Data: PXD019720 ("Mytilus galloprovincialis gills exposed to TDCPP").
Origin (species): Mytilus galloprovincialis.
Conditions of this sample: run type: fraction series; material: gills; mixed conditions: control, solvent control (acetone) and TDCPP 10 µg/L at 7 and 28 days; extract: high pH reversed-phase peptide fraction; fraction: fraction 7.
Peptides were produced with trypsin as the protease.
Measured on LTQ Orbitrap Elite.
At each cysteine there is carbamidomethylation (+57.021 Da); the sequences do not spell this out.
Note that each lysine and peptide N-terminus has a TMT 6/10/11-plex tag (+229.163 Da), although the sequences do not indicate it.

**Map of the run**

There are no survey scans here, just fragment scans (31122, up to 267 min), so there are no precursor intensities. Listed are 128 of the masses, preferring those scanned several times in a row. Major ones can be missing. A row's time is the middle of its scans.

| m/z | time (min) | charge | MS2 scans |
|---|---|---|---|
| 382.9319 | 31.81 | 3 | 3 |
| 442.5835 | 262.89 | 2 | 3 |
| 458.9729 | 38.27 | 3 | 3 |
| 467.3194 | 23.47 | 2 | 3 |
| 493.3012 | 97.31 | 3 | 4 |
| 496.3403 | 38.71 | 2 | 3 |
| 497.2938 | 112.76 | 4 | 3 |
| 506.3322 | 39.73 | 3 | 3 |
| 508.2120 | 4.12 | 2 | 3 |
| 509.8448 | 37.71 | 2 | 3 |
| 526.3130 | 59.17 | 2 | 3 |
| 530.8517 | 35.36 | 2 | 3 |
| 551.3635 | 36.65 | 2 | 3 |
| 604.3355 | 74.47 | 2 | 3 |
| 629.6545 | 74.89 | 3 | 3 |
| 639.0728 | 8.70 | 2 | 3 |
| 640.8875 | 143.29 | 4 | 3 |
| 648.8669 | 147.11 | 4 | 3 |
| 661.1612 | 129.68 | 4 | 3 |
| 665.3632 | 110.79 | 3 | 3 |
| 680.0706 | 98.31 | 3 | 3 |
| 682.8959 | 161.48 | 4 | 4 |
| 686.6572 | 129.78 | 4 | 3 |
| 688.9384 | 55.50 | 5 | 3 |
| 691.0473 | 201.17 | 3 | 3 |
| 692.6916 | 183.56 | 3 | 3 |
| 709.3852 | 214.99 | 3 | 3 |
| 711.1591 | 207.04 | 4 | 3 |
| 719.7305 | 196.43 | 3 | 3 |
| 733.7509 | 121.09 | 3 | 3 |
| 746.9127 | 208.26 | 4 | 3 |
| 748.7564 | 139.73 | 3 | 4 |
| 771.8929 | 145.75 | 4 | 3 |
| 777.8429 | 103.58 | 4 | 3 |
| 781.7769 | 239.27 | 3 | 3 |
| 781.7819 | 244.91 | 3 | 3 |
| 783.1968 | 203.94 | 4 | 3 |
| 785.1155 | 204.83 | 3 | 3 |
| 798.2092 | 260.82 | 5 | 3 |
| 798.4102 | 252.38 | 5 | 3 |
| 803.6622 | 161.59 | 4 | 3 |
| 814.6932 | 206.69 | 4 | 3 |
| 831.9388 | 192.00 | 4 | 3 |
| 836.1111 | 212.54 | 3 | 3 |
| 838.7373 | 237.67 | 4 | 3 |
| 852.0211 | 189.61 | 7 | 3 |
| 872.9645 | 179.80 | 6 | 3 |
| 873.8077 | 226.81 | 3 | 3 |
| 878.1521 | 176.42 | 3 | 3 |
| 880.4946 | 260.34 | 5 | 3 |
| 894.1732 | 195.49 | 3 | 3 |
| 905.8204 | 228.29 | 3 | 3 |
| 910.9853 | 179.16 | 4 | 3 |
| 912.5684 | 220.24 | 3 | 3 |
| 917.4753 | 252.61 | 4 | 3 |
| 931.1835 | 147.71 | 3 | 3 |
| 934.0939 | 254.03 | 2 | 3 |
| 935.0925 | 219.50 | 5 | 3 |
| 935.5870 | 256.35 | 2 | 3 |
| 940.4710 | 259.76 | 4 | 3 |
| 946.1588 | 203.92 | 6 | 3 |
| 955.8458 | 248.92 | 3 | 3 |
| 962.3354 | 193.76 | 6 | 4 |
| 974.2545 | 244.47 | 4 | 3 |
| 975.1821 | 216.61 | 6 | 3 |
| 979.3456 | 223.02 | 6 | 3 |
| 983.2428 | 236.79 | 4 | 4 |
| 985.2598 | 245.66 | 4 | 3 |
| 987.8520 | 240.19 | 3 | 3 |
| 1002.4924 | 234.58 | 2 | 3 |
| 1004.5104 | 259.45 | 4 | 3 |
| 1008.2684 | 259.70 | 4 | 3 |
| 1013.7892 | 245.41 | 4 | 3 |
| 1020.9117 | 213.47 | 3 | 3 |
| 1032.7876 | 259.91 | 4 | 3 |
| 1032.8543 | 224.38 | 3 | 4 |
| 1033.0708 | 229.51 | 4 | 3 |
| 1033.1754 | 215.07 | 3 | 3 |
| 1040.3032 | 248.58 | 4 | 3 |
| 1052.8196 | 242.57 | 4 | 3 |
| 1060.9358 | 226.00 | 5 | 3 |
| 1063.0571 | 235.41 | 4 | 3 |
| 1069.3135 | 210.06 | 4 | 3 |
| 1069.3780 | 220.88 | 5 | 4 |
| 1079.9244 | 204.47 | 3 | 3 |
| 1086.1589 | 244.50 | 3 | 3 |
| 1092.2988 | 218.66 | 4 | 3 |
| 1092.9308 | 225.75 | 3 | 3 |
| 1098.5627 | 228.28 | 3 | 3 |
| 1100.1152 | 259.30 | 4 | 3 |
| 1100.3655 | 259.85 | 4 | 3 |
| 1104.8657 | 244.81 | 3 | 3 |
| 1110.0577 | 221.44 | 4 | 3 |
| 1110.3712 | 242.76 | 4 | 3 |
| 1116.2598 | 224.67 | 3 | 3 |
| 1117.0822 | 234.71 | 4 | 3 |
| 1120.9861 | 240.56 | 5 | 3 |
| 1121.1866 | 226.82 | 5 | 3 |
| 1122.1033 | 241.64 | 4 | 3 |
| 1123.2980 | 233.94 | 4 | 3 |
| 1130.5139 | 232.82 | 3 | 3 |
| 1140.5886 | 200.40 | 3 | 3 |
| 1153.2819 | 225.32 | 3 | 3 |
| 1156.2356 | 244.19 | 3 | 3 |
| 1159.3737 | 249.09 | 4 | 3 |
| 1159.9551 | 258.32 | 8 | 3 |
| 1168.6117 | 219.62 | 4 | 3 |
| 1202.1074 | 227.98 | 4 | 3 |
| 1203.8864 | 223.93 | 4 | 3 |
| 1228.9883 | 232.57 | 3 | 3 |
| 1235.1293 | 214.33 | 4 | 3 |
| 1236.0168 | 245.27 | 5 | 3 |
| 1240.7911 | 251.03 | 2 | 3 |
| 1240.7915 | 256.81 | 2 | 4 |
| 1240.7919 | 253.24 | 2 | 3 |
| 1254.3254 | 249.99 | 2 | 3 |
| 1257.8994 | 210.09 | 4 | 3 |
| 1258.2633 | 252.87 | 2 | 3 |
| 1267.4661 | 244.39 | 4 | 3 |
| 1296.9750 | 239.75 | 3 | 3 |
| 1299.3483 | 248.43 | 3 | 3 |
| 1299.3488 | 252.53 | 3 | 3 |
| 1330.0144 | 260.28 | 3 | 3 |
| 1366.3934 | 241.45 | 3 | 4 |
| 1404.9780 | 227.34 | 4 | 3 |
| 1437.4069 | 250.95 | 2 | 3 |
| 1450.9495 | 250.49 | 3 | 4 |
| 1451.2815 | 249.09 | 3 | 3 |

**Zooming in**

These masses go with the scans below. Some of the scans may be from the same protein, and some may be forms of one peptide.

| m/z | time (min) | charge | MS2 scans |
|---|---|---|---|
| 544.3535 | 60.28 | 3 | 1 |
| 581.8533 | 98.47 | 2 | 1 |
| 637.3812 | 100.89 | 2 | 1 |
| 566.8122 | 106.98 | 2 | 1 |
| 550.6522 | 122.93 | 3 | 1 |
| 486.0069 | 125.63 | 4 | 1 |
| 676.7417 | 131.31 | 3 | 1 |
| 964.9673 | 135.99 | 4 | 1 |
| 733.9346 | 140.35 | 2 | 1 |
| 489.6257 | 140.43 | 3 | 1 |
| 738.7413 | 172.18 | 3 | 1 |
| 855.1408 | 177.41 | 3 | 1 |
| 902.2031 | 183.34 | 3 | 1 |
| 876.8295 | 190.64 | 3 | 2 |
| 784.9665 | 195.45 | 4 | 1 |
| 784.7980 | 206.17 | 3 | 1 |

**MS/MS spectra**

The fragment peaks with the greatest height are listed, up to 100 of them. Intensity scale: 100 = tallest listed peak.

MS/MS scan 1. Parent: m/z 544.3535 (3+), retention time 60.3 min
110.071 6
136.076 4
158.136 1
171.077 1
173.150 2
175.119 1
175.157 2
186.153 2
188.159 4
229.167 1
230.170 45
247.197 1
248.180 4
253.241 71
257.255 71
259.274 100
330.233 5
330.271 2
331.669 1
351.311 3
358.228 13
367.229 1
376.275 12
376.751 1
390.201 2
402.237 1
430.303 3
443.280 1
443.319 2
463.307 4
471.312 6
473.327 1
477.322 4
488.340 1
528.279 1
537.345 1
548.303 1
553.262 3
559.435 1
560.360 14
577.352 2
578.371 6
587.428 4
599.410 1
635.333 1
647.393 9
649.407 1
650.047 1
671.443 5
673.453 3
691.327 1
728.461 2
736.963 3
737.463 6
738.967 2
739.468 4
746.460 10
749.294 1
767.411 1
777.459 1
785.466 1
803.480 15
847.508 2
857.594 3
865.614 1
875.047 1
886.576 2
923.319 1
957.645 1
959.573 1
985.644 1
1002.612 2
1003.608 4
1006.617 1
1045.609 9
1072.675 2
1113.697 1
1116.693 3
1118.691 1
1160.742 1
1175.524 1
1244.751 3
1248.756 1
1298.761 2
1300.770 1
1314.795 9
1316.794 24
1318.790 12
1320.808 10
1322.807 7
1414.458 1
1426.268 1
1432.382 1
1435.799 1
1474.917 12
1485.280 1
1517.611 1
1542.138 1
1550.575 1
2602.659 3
Top candidate: QIKGPATTK
ID confidence: 0.99
Ions assigned: 376.275 y1, 477.322 y2, 578.371 y3, 649.407 y4, 746.460 y5, 803.480 y6, 1160.742 y7, 358.228 b1, 471.312 b2, 560.360 y3-H2O, 785.466 y6-H2O, 330.233 a1, 443.319 a2, 230.170 intact tag

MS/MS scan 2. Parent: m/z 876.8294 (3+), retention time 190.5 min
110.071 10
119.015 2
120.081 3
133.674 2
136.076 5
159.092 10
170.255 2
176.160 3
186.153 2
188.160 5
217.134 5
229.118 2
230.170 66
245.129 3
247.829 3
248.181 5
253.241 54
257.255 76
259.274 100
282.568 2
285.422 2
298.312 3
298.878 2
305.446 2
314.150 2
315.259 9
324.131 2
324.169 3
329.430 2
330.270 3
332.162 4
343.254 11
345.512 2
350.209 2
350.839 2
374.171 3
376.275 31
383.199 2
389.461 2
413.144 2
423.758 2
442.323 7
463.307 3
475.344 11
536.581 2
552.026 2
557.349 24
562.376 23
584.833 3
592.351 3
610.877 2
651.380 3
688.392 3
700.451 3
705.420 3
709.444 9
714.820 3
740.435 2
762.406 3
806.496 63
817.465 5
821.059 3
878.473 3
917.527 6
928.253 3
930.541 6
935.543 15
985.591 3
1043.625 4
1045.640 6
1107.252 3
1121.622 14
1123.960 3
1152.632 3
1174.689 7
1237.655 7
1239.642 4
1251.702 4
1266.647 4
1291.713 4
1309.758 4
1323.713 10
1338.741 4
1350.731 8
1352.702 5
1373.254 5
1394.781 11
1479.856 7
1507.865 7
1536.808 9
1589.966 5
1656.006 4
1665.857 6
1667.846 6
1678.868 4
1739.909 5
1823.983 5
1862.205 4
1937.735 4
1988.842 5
Top candidate: IVDMKEYGIWEPFSVK
ID confidence: 0.99
Ions assigned: 376.275 y1, 475.344 y2, 562.376 y3, 709.444 y4, 806.496 y5, 935.543 y6, 1121.622 y7, 1291.713 y9, 343.254 b1, 442.323 b2, 557.349 b3, 688.392 b4, 1045.640 b5, 1174.689 b6, 1394.781 b8, 1507.865 b9, 917.527 y6-H2O, 315.259 a1, 1479.856 a9, 314.150 int PFS-H2O, 332.162 int PFS, 374.171 int EPF, 120.081 imm(F), 136.076 imm(Y), 159.092 imm(W), 230.170 intact tag

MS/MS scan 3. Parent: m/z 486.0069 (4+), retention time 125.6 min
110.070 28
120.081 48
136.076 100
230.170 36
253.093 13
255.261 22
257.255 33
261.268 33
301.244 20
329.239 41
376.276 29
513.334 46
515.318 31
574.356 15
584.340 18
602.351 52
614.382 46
Top candidate: VWSYFYDHTHK
ID confidence: 0.99
Ions assigned: 376.276 y1, 513.334 y2, 614.382 y3, 329.239 b1, 515.318 b2, 602.351 b3, 584.340 b3-H2O, 301.244 a1, 574.356 a3, 253.093 int DH, 110.070 imm(H), 120.081 imm(F), 136.076 imm(Y), 230.170 intact tag

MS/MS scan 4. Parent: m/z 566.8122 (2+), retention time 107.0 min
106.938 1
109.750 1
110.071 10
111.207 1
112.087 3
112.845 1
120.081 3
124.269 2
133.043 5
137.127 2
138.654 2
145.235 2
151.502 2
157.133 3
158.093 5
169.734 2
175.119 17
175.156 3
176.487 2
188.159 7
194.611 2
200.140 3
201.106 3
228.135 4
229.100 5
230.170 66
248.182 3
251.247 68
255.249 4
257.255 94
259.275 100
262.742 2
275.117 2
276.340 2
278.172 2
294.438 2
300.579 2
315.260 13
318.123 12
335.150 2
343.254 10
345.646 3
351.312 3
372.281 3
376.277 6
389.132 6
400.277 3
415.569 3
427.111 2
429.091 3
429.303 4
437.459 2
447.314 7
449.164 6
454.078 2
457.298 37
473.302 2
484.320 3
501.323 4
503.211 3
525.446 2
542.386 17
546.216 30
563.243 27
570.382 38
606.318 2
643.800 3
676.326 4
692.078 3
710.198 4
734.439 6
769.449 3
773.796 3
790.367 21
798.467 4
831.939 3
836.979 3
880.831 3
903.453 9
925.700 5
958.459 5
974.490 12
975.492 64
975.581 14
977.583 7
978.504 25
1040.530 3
Top candidate: INIPMCR
ID confidence: 0.95
Ions assigned: 175.119 y1, 335.150 y2, 563.243 y4, 676.326 y5, 790.367 y6, 343.254 b1, 457.298 b2, 570.382 b3, 798.467 b5, 158.093 y1-NH3, 318.123 y2-NH3, 449.164 y3-NH3, 546.216 y4-NH3, 315.260 a1, 429.303 a2, 542.386 a3, 389.132 int PMC, 112.087 imm(R-NH3), 133.043 imm(C(cam)), 230.170 intact tag

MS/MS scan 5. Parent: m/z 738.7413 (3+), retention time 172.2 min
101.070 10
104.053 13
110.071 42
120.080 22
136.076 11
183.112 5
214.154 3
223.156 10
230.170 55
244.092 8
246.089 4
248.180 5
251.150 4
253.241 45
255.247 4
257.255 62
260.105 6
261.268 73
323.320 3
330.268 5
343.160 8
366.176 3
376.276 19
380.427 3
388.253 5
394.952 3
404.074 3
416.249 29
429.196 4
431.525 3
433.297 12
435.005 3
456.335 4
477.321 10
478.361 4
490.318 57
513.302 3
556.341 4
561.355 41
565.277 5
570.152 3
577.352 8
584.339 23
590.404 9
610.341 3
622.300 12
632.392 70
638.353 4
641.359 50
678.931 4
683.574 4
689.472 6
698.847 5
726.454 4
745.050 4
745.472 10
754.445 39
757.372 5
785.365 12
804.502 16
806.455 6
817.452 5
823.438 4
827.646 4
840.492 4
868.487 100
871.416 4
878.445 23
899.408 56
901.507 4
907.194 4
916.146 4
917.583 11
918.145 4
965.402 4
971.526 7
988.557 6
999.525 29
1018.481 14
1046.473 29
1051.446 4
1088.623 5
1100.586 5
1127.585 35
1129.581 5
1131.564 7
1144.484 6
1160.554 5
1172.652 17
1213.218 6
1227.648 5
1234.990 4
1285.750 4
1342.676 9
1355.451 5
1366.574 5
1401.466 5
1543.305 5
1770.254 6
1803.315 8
Top candidate: WPAGLNMQVDQIAAGGK
ID confidence: 0.99
Ions assigned: 376.276 y1, 433.297 y2, 490.318 y3, 561.355 y4, 632.392 y5, 745.472 y6, 988.557 y8, 416.249 b1, 513.302 b2, 584.339 b3, 641.359 b4, 754.445 b5, 868.487 b6, 999.525 b7, 1127.585 b8, 971.526 y8-NH3, 388.253 a1, 556.341 a3, 726.454 a5, 840.492 a6, 244.092 int DQ, 246.089 int NM, 260.105 int MQ, 343.160 int QVD, 101.070 imm(Q), 104.053 imm(M), 230.170 intact tag

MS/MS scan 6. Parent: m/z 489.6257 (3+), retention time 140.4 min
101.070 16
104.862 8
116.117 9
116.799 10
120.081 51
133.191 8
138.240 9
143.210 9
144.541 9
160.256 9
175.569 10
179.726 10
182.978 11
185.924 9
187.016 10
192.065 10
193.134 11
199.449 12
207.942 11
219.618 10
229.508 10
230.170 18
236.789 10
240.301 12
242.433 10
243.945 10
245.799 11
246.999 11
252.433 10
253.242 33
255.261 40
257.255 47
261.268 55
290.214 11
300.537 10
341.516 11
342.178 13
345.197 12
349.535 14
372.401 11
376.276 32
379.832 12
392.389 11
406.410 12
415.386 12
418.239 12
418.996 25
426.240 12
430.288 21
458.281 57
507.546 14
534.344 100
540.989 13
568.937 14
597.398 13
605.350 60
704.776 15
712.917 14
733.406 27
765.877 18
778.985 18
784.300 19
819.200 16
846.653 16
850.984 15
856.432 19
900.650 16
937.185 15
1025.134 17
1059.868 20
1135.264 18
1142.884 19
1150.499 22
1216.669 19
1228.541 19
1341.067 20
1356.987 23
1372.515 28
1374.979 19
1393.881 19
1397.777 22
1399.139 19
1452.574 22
Top candidate: DIFQSISAK
ID confidence: 0.98
Ions assigned: 376.276 y1, 534.344 y3, 345.197 b1, 458.281 b2, 605.350 b3, 733.406 b4, 430.288 a2, 101.070 imm(Q), 120.081 imm(F), 230.170 intact tag

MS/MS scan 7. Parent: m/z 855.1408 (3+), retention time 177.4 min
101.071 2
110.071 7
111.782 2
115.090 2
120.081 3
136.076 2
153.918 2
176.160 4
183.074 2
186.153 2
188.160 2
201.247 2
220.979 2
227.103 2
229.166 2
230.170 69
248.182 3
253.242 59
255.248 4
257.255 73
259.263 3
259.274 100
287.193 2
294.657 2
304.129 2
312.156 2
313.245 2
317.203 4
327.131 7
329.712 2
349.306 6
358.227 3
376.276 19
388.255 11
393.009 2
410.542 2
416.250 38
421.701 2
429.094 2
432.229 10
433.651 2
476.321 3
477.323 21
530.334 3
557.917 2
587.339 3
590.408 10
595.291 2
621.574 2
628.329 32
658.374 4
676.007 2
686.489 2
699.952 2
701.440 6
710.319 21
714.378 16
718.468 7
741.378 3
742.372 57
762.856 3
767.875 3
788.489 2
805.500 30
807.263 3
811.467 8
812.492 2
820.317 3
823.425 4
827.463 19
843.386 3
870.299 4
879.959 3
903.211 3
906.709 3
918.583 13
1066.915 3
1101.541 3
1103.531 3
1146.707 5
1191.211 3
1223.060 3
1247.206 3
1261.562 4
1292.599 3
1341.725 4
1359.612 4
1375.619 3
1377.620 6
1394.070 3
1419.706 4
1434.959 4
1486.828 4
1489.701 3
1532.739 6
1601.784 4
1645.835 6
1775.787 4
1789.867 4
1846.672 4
Top candidate: SDYDKGYMNLLSQLTK
ID confidence: 0.99
Ions assigned: 376.276 y1, 477.323 y2, 590.408 y3, 718.468 y4, 805.500 y5, 918.583 y6, 317.203 b1, 432.229 b2, 595.291 b3, 710.319 b4, 1532.739 b9, 1645.835 b10, 823.425 b10++, 879.959 b11++, 287.193 y3-NH3++, 701.440 y4-NH3, 101.071 imm(Q), 136.076 imm(Y), 230.170 intact tag

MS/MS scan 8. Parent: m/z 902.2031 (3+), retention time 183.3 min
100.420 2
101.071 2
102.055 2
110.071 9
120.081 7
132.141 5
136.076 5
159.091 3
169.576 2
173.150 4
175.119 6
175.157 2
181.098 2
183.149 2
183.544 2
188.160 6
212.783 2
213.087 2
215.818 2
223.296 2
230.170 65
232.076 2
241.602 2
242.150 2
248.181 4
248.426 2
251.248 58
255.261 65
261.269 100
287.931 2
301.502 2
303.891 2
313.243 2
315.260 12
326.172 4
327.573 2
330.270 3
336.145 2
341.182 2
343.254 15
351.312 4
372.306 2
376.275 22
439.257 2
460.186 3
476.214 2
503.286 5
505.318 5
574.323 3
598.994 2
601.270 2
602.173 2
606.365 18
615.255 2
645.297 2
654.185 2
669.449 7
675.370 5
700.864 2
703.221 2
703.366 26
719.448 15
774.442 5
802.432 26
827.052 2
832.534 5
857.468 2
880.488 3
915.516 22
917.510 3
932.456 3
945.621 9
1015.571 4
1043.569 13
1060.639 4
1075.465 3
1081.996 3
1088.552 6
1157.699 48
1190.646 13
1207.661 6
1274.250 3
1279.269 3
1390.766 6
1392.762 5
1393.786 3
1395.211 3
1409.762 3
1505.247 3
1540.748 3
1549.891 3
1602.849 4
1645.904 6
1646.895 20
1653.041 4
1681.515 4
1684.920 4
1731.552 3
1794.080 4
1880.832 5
Top candidate: ICAEVIQFKPDLIITEK
ID confidence: 0.99
Ions assigned: 376.275 y1, 505.318 y2, 606.365 y3, 719.448 y4, 832.534 y5, 945.621 y6, 1060.639 y7, 1157.699 y8, 343.254 b1, 503.286 b2, 574.323 b3, 703.366 b4, 802.432 b5, 915.516 b6, 1043.569 b7, 1190.646 b8, 774.442 b9++, 880.488 b11++, 315.260 a1, 675.370 a4, 326.172 int PDL, 439.257 int PDLI, 460.186 int CAEV, 101.071 imm(Q), 102.055 imm(E), 120.081 imm(F), 230.170 intact tag

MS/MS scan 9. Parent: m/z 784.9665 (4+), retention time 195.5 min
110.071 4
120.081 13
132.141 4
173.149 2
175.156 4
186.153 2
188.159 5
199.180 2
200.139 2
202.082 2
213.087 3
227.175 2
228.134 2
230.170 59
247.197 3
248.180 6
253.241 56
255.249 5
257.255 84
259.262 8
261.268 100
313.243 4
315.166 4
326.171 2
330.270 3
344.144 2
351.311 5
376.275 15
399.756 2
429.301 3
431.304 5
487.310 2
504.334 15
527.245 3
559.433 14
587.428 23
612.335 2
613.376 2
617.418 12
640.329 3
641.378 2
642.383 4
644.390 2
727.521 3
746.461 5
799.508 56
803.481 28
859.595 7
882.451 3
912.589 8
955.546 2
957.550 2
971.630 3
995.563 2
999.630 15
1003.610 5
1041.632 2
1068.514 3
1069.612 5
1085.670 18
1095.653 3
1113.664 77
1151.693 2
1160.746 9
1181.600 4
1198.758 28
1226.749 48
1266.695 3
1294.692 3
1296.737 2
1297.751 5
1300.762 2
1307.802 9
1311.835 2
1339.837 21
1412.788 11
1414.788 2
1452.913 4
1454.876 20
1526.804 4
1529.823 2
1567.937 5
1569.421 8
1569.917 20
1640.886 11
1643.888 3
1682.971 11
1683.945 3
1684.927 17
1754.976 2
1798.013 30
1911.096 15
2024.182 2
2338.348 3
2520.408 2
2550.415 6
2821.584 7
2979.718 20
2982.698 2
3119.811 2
Top candidate: KPDLSNLLLDDFFKGEIQK
ID confidence: 0.99
Ions assigned: 376.275 y1, 504.334 y2, 617.418 y3, 746.461 y4, 803.481 y5, 1160.746 y6, 1307.802 y7, 1454.876 y8, 1684.927 y10, 1798.013 y11, 1911.096 y12, 2024.182 y13, 1069.612 y14++, 2338.348 y16, 2550.415 y18, 587.428 b1, 799.508 b3, 912.589 b4, 999.630 b5, 1113.664 b6, 1226.749 b7, 1339.837 b8, 1452.913 b9, 1567.937 b10, 1682.971 b11, 2520.408 b16, 487.310 y2-NH3, 1095.653 b6-H2O, 559.433 a1, 971.630 a5, 1085.670 a6, 1198.758 a7, 1311.835 a8, 199.180 int LL-CO, 200.139 int NL-CO, 202.082 int SN, 213.087 int PD, 227.175 int LL, 228.134 int NL, 315.166 int LSN, 326.171 int PDL, 344.144 int LDD, 527.245 int PDLSN, 640.329 int PDLSNL, 120.081 imm(F), 230.170 intact tag

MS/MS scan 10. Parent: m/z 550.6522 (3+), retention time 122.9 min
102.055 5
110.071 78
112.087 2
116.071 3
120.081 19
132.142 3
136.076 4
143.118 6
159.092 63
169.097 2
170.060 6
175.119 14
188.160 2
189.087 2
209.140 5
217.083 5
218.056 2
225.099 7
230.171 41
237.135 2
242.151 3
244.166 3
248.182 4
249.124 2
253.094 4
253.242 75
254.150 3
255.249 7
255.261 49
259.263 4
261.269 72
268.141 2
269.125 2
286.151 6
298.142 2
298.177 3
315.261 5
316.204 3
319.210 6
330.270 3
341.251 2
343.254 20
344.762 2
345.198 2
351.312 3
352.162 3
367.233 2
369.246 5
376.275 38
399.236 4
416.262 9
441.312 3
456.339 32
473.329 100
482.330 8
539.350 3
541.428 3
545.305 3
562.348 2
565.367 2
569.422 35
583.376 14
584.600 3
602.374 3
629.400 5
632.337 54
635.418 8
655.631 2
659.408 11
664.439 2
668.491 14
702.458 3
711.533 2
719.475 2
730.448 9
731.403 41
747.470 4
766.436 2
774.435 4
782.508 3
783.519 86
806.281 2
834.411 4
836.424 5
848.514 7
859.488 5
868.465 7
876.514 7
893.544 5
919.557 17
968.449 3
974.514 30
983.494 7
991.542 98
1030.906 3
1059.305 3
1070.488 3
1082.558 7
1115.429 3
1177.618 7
Top candidate: RITFEDWPK
ID confidence: 0.98
Ions assigned: 376.275 y1, 473.329 y2, 659.408 y3, 774.435 y4, 747.470 b4, 876.514 b5, 991.542 b6, 1177.618 b7, 482.330 b2-NH3, 583.376 b3-NH3, 730.448 b4-NH3, 859.488 b5-NH3, 974.514 b6-NH3, 719.475 a4, 848.514 a5, 102.055 imm(E), 112.087 imm(R-NH3), 120.081 imm(F), 159.092 imm(W), 230.171 intact tag
Another precursor seems to contribute: LLLVDHVSEIQR (3+, m/z 551.00): 175.119 y1, 416.262 y3, 456.339 b2, 545.305 y4, 569.422 b3, 632.337 y5, 668.491 b4, 731.403 y6, 783.519 b5, 868.465 y7, 983.494 y8, 1082.558 y9

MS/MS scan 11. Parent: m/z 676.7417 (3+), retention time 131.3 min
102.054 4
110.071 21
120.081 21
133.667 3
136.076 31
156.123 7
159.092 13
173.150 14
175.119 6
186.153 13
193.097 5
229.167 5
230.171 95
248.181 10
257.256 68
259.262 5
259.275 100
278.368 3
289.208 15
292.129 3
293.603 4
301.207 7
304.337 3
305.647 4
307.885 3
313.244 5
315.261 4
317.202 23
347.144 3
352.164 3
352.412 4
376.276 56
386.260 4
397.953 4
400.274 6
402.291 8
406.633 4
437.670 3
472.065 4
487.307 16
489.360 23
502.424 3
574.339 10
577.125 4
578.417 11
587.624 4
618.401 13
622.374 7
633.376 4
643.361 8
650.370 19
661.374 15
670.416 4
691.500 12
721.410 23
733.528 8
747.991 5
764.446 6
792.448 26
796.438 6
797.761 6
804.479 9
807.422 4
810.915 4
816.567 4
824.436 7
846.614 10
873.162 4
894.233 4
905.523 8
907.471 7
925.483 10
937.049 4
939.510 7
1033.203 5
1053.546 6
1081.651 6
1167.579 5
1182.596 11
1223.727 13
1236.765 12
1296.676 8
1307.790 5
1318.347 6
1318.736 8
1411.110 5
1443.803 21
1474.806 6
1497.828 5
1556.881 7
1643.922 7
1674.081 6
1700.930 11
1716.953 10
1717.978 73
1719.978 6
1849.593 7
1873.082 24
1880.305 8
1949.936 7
Top candidate: SIGYAAFNELKK
ID confidence: 0.75
Ions assigned: 376.276 y1, 733.528 y2, 846.614 y3, 1236.765 y6, 1307.790 y7, 317.202 b1, 487.307 b3, 650.370 b4, 721.410 b5, 792.448 b6, 939.510 b7, 1053.546 b8, 1182.596 b9, 289.208 a1, 402.291 a2, 622.374 a4, 764.446 a6, 292.129 int GYA, 102.054 imm(E), 120.081 imm(F), 136.076 imm(Y), 230.171 intact tag

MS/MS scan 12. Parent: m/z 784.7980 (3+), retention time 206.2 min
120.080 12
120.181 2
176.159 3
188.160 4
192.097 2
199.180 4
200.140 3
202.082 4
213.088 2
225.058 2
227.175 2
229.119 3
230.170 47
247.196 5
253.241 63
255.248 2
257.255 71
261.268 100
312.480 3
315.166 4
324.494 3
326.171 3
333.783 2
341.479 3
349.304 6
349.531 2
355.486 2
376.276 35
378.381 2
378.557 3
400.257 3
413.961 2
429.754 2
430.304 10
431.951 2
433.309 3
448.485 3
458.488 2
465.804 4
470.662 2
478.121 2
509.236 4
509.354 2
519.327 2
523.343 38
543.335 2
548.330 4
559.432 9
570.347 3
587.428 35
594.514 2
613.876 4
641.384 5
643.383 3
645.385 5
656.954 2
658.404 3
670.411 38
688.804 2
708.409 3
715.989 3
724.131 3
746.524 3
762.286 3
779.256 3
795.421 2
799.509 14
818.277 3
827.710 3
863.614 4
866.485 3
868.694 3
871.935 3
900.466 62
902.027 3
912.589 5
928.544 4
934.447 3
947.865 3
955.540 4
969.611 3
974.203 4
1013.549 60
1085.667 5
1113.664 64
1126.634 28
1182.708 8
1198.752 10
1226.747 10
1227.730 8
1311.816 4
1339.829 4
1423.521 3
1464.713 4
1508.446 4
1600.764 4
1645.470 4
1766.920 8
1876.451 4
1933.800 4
Compared with scan 9, this peptide measures about 784.46 Da lighter. The peaks in common include that scan's b1, b3, b4, b6, b7, b8 and y1. Moved by the same mass: scan 9's y7 to 523.343 (y2 here), y8 to 670.411 (y3 here), y10 to 900.466 (y5 here), y11 to 1013.549 (y6 here), y12 to 1126.634 (y7 here).
Top candidate: KPDLSNLLLDDFFK
ID confidence: 0.99
Ions assigned: 376.276 y1, 523.343 y2, 670.411 y3, 900.466 y5, 1013.549 y6, 1126.634 y7, 587.428 b1, 799.509 b3, 400.257 b3++, 912.589 b4, 1113.664 b6, 1226.747 b7, 613.876 b7++, 1339.829 b8, 548.330 b6-H2O++, 559.432 a1, 1085.667 a6, 1198.752 a7, 199.180 int LL-CO, 202.082 int SN, 213.088 int PD, 227.175 int LL, 229.119 int DL, 315.166 int LSN, 326.171 int PDL, 120.080 imm(F), 230.170 intact tag

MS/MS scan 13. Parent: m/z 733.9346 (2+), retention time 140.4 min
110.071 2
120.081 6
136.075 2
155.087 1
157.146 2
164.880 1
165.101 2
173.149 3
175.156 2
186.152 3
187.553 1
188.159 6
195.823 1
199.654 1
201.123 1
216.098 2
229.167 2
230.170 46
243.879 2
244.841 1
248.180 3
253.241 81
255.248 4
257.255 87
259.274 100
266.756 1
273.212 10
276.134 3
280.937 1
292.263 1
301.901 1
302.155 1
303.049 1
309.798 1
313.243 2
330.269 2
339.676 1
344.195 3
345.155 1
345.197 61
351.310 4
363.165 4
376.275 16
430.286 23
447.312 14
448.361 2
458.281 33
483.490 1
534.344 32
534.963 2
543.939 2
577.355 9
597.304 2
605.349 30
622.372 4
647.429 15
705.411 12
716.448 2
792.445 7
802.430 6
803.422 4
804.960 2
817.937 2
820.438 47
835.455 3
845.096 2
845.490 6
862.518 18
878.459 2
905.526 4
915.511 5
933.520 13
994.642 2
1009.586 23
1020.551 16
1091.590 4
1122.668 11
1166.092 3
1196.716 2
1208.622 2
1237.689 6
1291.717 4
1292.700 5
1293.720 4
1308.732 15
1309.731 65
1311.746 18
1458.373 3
Same neutral mass as scan 6, at another charge and at about the same time. The peaks in common include scan 6's b1, b2, b3, y1 and y3.
Top candidate: DIFQSISAK
ID confidence: 0.99
Ions assigned: 376.275 y1, 447.312 y2, 534.344 y3, 647.429 y4, 862.518 y6, 1009.586 y7, 1122.668 y8, 345.197 b1, 458.281 b2, 605.349 b3, 820.438 b5, 933.520 b6, 1020.551 b7, 1091.590 b8, 716.448 y5-H2O, 845.490 y6-NH3, 802.430 b5-H2O, 915.511 b6-H2O, 430.286 a2, 577.355 a3, 792.445 a5, 905.526 a6, 201.123 int SI, 216.098 int QS, 276.134 int FQ, 345.155 int FQS-H2O, 363.165 int FQS, 120.081 imm(F), 230.170 intact tag

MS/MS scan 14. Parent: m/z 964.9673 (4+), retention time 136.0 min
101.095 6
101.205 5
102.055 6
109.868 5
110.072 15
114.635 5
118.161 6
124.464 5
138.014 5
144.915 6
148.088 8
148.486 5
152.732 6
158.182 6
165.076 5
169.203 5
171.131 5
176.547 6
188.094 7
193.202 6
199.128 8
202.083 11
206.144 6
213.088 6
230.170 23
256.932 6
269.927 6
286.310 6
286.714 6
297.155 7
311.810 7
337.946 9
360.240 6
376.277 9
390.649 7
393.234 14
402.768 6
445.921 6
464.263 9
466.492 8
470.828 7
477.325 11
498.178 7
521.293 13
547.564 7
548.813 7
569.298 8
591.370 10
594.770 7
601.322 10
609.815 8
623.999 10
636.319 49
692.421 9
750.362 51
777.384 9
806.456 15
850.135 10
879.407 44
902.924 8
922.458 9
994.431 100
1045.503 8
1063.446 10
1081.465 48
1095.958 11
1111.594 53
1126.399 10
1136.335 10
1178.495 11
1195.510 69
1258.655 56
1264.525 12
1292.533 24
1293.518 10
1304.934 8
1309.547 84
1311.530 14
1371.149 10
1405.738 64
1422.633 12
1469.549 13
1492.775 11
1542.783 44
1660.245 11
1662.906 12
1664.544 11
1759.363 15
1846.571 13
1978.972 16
Top candidate: YQDNEDIHN(deam)VNDVSYNHHFYGIFGRNTK at M+1
ID confidence: 0.30
Lower-ranked matches: YQDNEDIHNVNDVSYN(deam)HHFYGIFGRNTK at M+1 (0.30); YQDNEDIHNVN(deam)DVSYNHHFYGIFGRNTK at M+1 (0.25)
Ions assigned (best match): 376.277 y1, 477.325 y2, 591.370 y3, 393.234 b1, 521.293 b2, 636.319 b3, 750.362 b4, 879.407 b5, 994.431 b6, 102.055 imm(E), 110.072 imm(H), 230.170 intact tag

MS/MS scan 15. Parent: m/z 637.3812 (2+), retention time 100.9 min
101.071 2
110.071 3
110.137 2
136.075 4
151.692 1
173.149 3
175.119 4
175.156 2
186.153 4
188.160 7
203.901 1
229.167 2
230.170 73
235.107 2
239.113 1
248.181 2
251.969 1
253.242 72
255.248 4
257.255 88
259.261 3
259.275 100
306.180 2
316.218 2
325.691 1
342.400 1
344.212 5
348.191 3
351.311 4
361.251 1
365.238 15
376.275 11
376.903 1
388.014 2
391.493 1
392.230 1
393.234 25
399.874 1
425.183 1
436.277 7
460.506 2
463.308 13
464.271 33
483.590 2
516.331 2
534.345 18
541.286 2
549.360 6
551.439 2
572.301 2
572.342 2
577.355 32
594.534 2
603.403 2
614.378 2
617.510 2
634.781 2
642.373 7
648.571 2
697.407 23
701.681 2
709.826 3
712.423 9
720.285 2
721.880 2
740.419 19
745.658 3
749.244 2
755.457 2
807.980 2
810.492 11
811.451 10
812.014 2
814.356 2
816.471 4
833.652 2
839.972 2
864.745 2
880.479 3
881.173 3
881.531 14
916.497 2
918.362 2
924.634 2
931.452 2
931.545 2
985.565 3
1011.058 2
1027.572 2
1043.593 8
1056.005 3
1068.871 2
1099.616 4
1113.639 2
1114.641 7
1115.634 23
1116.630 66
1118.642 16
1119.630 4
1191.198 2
Top candidate: YALYASK
ID confidence: 0.99
Ions assigned: 376.275 y1, 463.308 y2, 534.345 y3, 697.407 y4, 810.492 y5, 881.531 y6, 393.234 b1, 464.271 b2, 577.355 b3, 740.419 b4, 811.451 b5, 516.331 y3-H2O, 880.479 b6-H2O, 365.238 a1, 436.277 a2, 549.360 a3, 712.423 a4, 348.191 int ALY, 136.075 imm(Y), 230.170 intact tag

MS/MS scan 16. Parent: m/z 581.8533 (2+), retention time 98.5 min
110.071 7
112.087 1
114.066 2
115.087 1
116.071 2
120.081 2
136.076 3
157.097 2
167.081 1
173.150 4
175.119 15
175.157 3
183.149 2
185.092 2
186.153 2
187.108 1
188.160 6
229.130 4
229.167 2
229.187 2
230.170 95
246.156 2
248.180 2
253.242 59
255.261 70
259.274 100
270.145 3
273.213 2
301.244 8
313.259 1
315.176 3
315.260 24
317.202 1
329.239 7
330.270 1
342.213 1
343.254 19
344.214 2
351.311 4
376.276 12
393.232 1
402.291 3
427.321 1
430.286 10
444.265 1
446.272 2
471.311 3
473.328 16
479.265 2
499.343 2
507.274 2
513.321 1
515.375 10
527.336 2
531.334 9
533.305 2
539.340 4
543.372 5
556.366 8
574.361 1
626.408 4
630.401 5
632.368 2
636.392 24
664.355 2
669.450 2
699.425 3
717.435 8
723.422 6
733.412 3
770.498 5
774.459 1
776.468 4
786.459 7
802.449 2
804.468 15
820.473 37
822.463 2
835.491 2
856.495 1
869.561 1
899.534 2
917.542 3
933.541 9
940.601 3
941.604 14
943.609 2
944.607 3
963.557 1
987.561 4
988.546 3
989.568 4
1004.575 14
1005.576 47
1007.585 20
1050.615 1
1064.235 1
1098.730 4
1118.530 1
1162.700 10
Top candidate: LSTVSSLAR
ID confidence: 0.99
Ions assigned: 175.119 y1, 246.156 y2, 446.272 y4, 533.305 y5, 632.368 y6, 343.254 b1, 430.286 b2, 531.334 b3, 630.401 b4, 717.435 b5, 804.468 b6, 917.542 b7, 229.130 y2-NH3, 342.213 y3-NH3, 802.449 y8-H2O, 513.321 b3-H2O, 699.425 b5-H2O, 786.459 b6-H2O, 899.534 b7-H2O, 315.260 a1, 402.291 a2, 776.468 a6, 1162.700 prec, 112.087 imm(R-NH3), 230.170 intact tag

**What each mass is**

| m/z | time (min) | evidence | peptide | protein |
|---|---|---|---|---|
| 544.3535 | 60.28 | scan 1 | QIKGPATTK | 6-phosphogluconate dehydrogenase, decarboxylating (A0A8B6H4C2) |
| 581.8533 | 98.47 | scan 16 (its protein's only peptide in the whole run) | LSTVSSLAR | Fibronectin type-III domain-containing protein (A0A8B6BZ99) (rests on one peptide) |
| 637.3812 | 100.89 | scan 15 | YALYASK | 6-phosphogluconate dehydrogenase, decarboxylating (A0A8B6H4C2) |
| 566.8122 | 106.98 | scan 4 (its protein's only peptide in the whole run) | INIPMCR | Blast:Frizzled-1 (A0A8B6DAZ0) (rests on one peptide) |
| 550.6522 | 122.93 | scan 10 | RITFEDWPK | Glutathione S-transferase sigma 2 (J7IEQ6) |
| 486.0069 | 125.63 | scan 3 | VWSYFYDHTHK | Uncharacterized protein (A0A8B6D1V3) |
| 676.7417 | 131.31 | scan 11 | SIGYAAFNELKK (uncertain) | - |
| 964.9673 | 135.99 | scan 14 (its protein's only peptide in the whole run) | YQDNEDIHN(deam)VNDVSYNHHFYGIFGRNTK at M+1 (uncertain) | Apextrin C-terminal domain-containing protein (A0A8B6ECZ6) (rests on one peptide) |
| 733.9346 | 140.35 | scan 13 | DIFQSISAK | 6-phosphogluconate dehydrogenase, decarboxylating (A0A8B6H4C2) |
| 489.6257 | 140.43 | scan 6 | DIFQSISAK | 6-phosphogluconate dehydrogenase, decarboxylating (A0A8B6H4C2) |
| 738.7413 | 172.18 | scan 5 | WPAGLNMQVDQIAAGGK | Uncharacterized protein (A0A8B6D1V3) |
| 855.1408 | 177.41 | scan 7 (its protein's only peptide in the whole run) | SDYDKGYMNLLSQLTK | Glucosamine 6-phosphate N-acetyltransferase (A0A8B6DQR7) (rests on one peptide) |
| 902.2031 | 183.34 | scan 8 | ICAEVIQFKPDLIITEK | T-complex protein 1 subunit gamma (A0A8B6E7D7) |
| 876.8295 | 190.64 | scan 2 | IVDMKEYGIWEPFSVK | T-complex protein 1 subunit gamma (A0A8B6E7D7) |
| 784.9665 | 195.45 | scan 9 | KPDLSNLLLDDFFKGEIQK | 6-phosphogluconate dehydrogenase, decarboxylating (A0A8B6H4C2) |
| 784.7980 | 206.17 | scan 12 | KPDLSNLLLDDFFK | 6-phosphogluconate dehydrogenase, decarboxylating (A0A8B6H4C2) |

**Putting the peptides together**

- Scans 1, 6, 9, 12, 13 and 15: 5 peptides of 6-phosphogluconate dehydrogenase, decarboxylating (MGAL_10B021916, A0A8B6H4C2). These scans cover residues 202-210, 349-357, 371-377 and 429-447 of its 529 residues.
- Scans 2 and 8: 2 peptides of T-complex protein 1 subunit gamma (MGAL_10B045518, A0A8B6E7D7). These scans cover residues 268-284 and 477-492 of its 540 residues.
- Scans 3 and 5: 2 peptides of Uncharacterized protein (MGAL_10B001315, A0A8B6D1V3). These scans cover residues 49-65 and 112-122 of its 128 residues.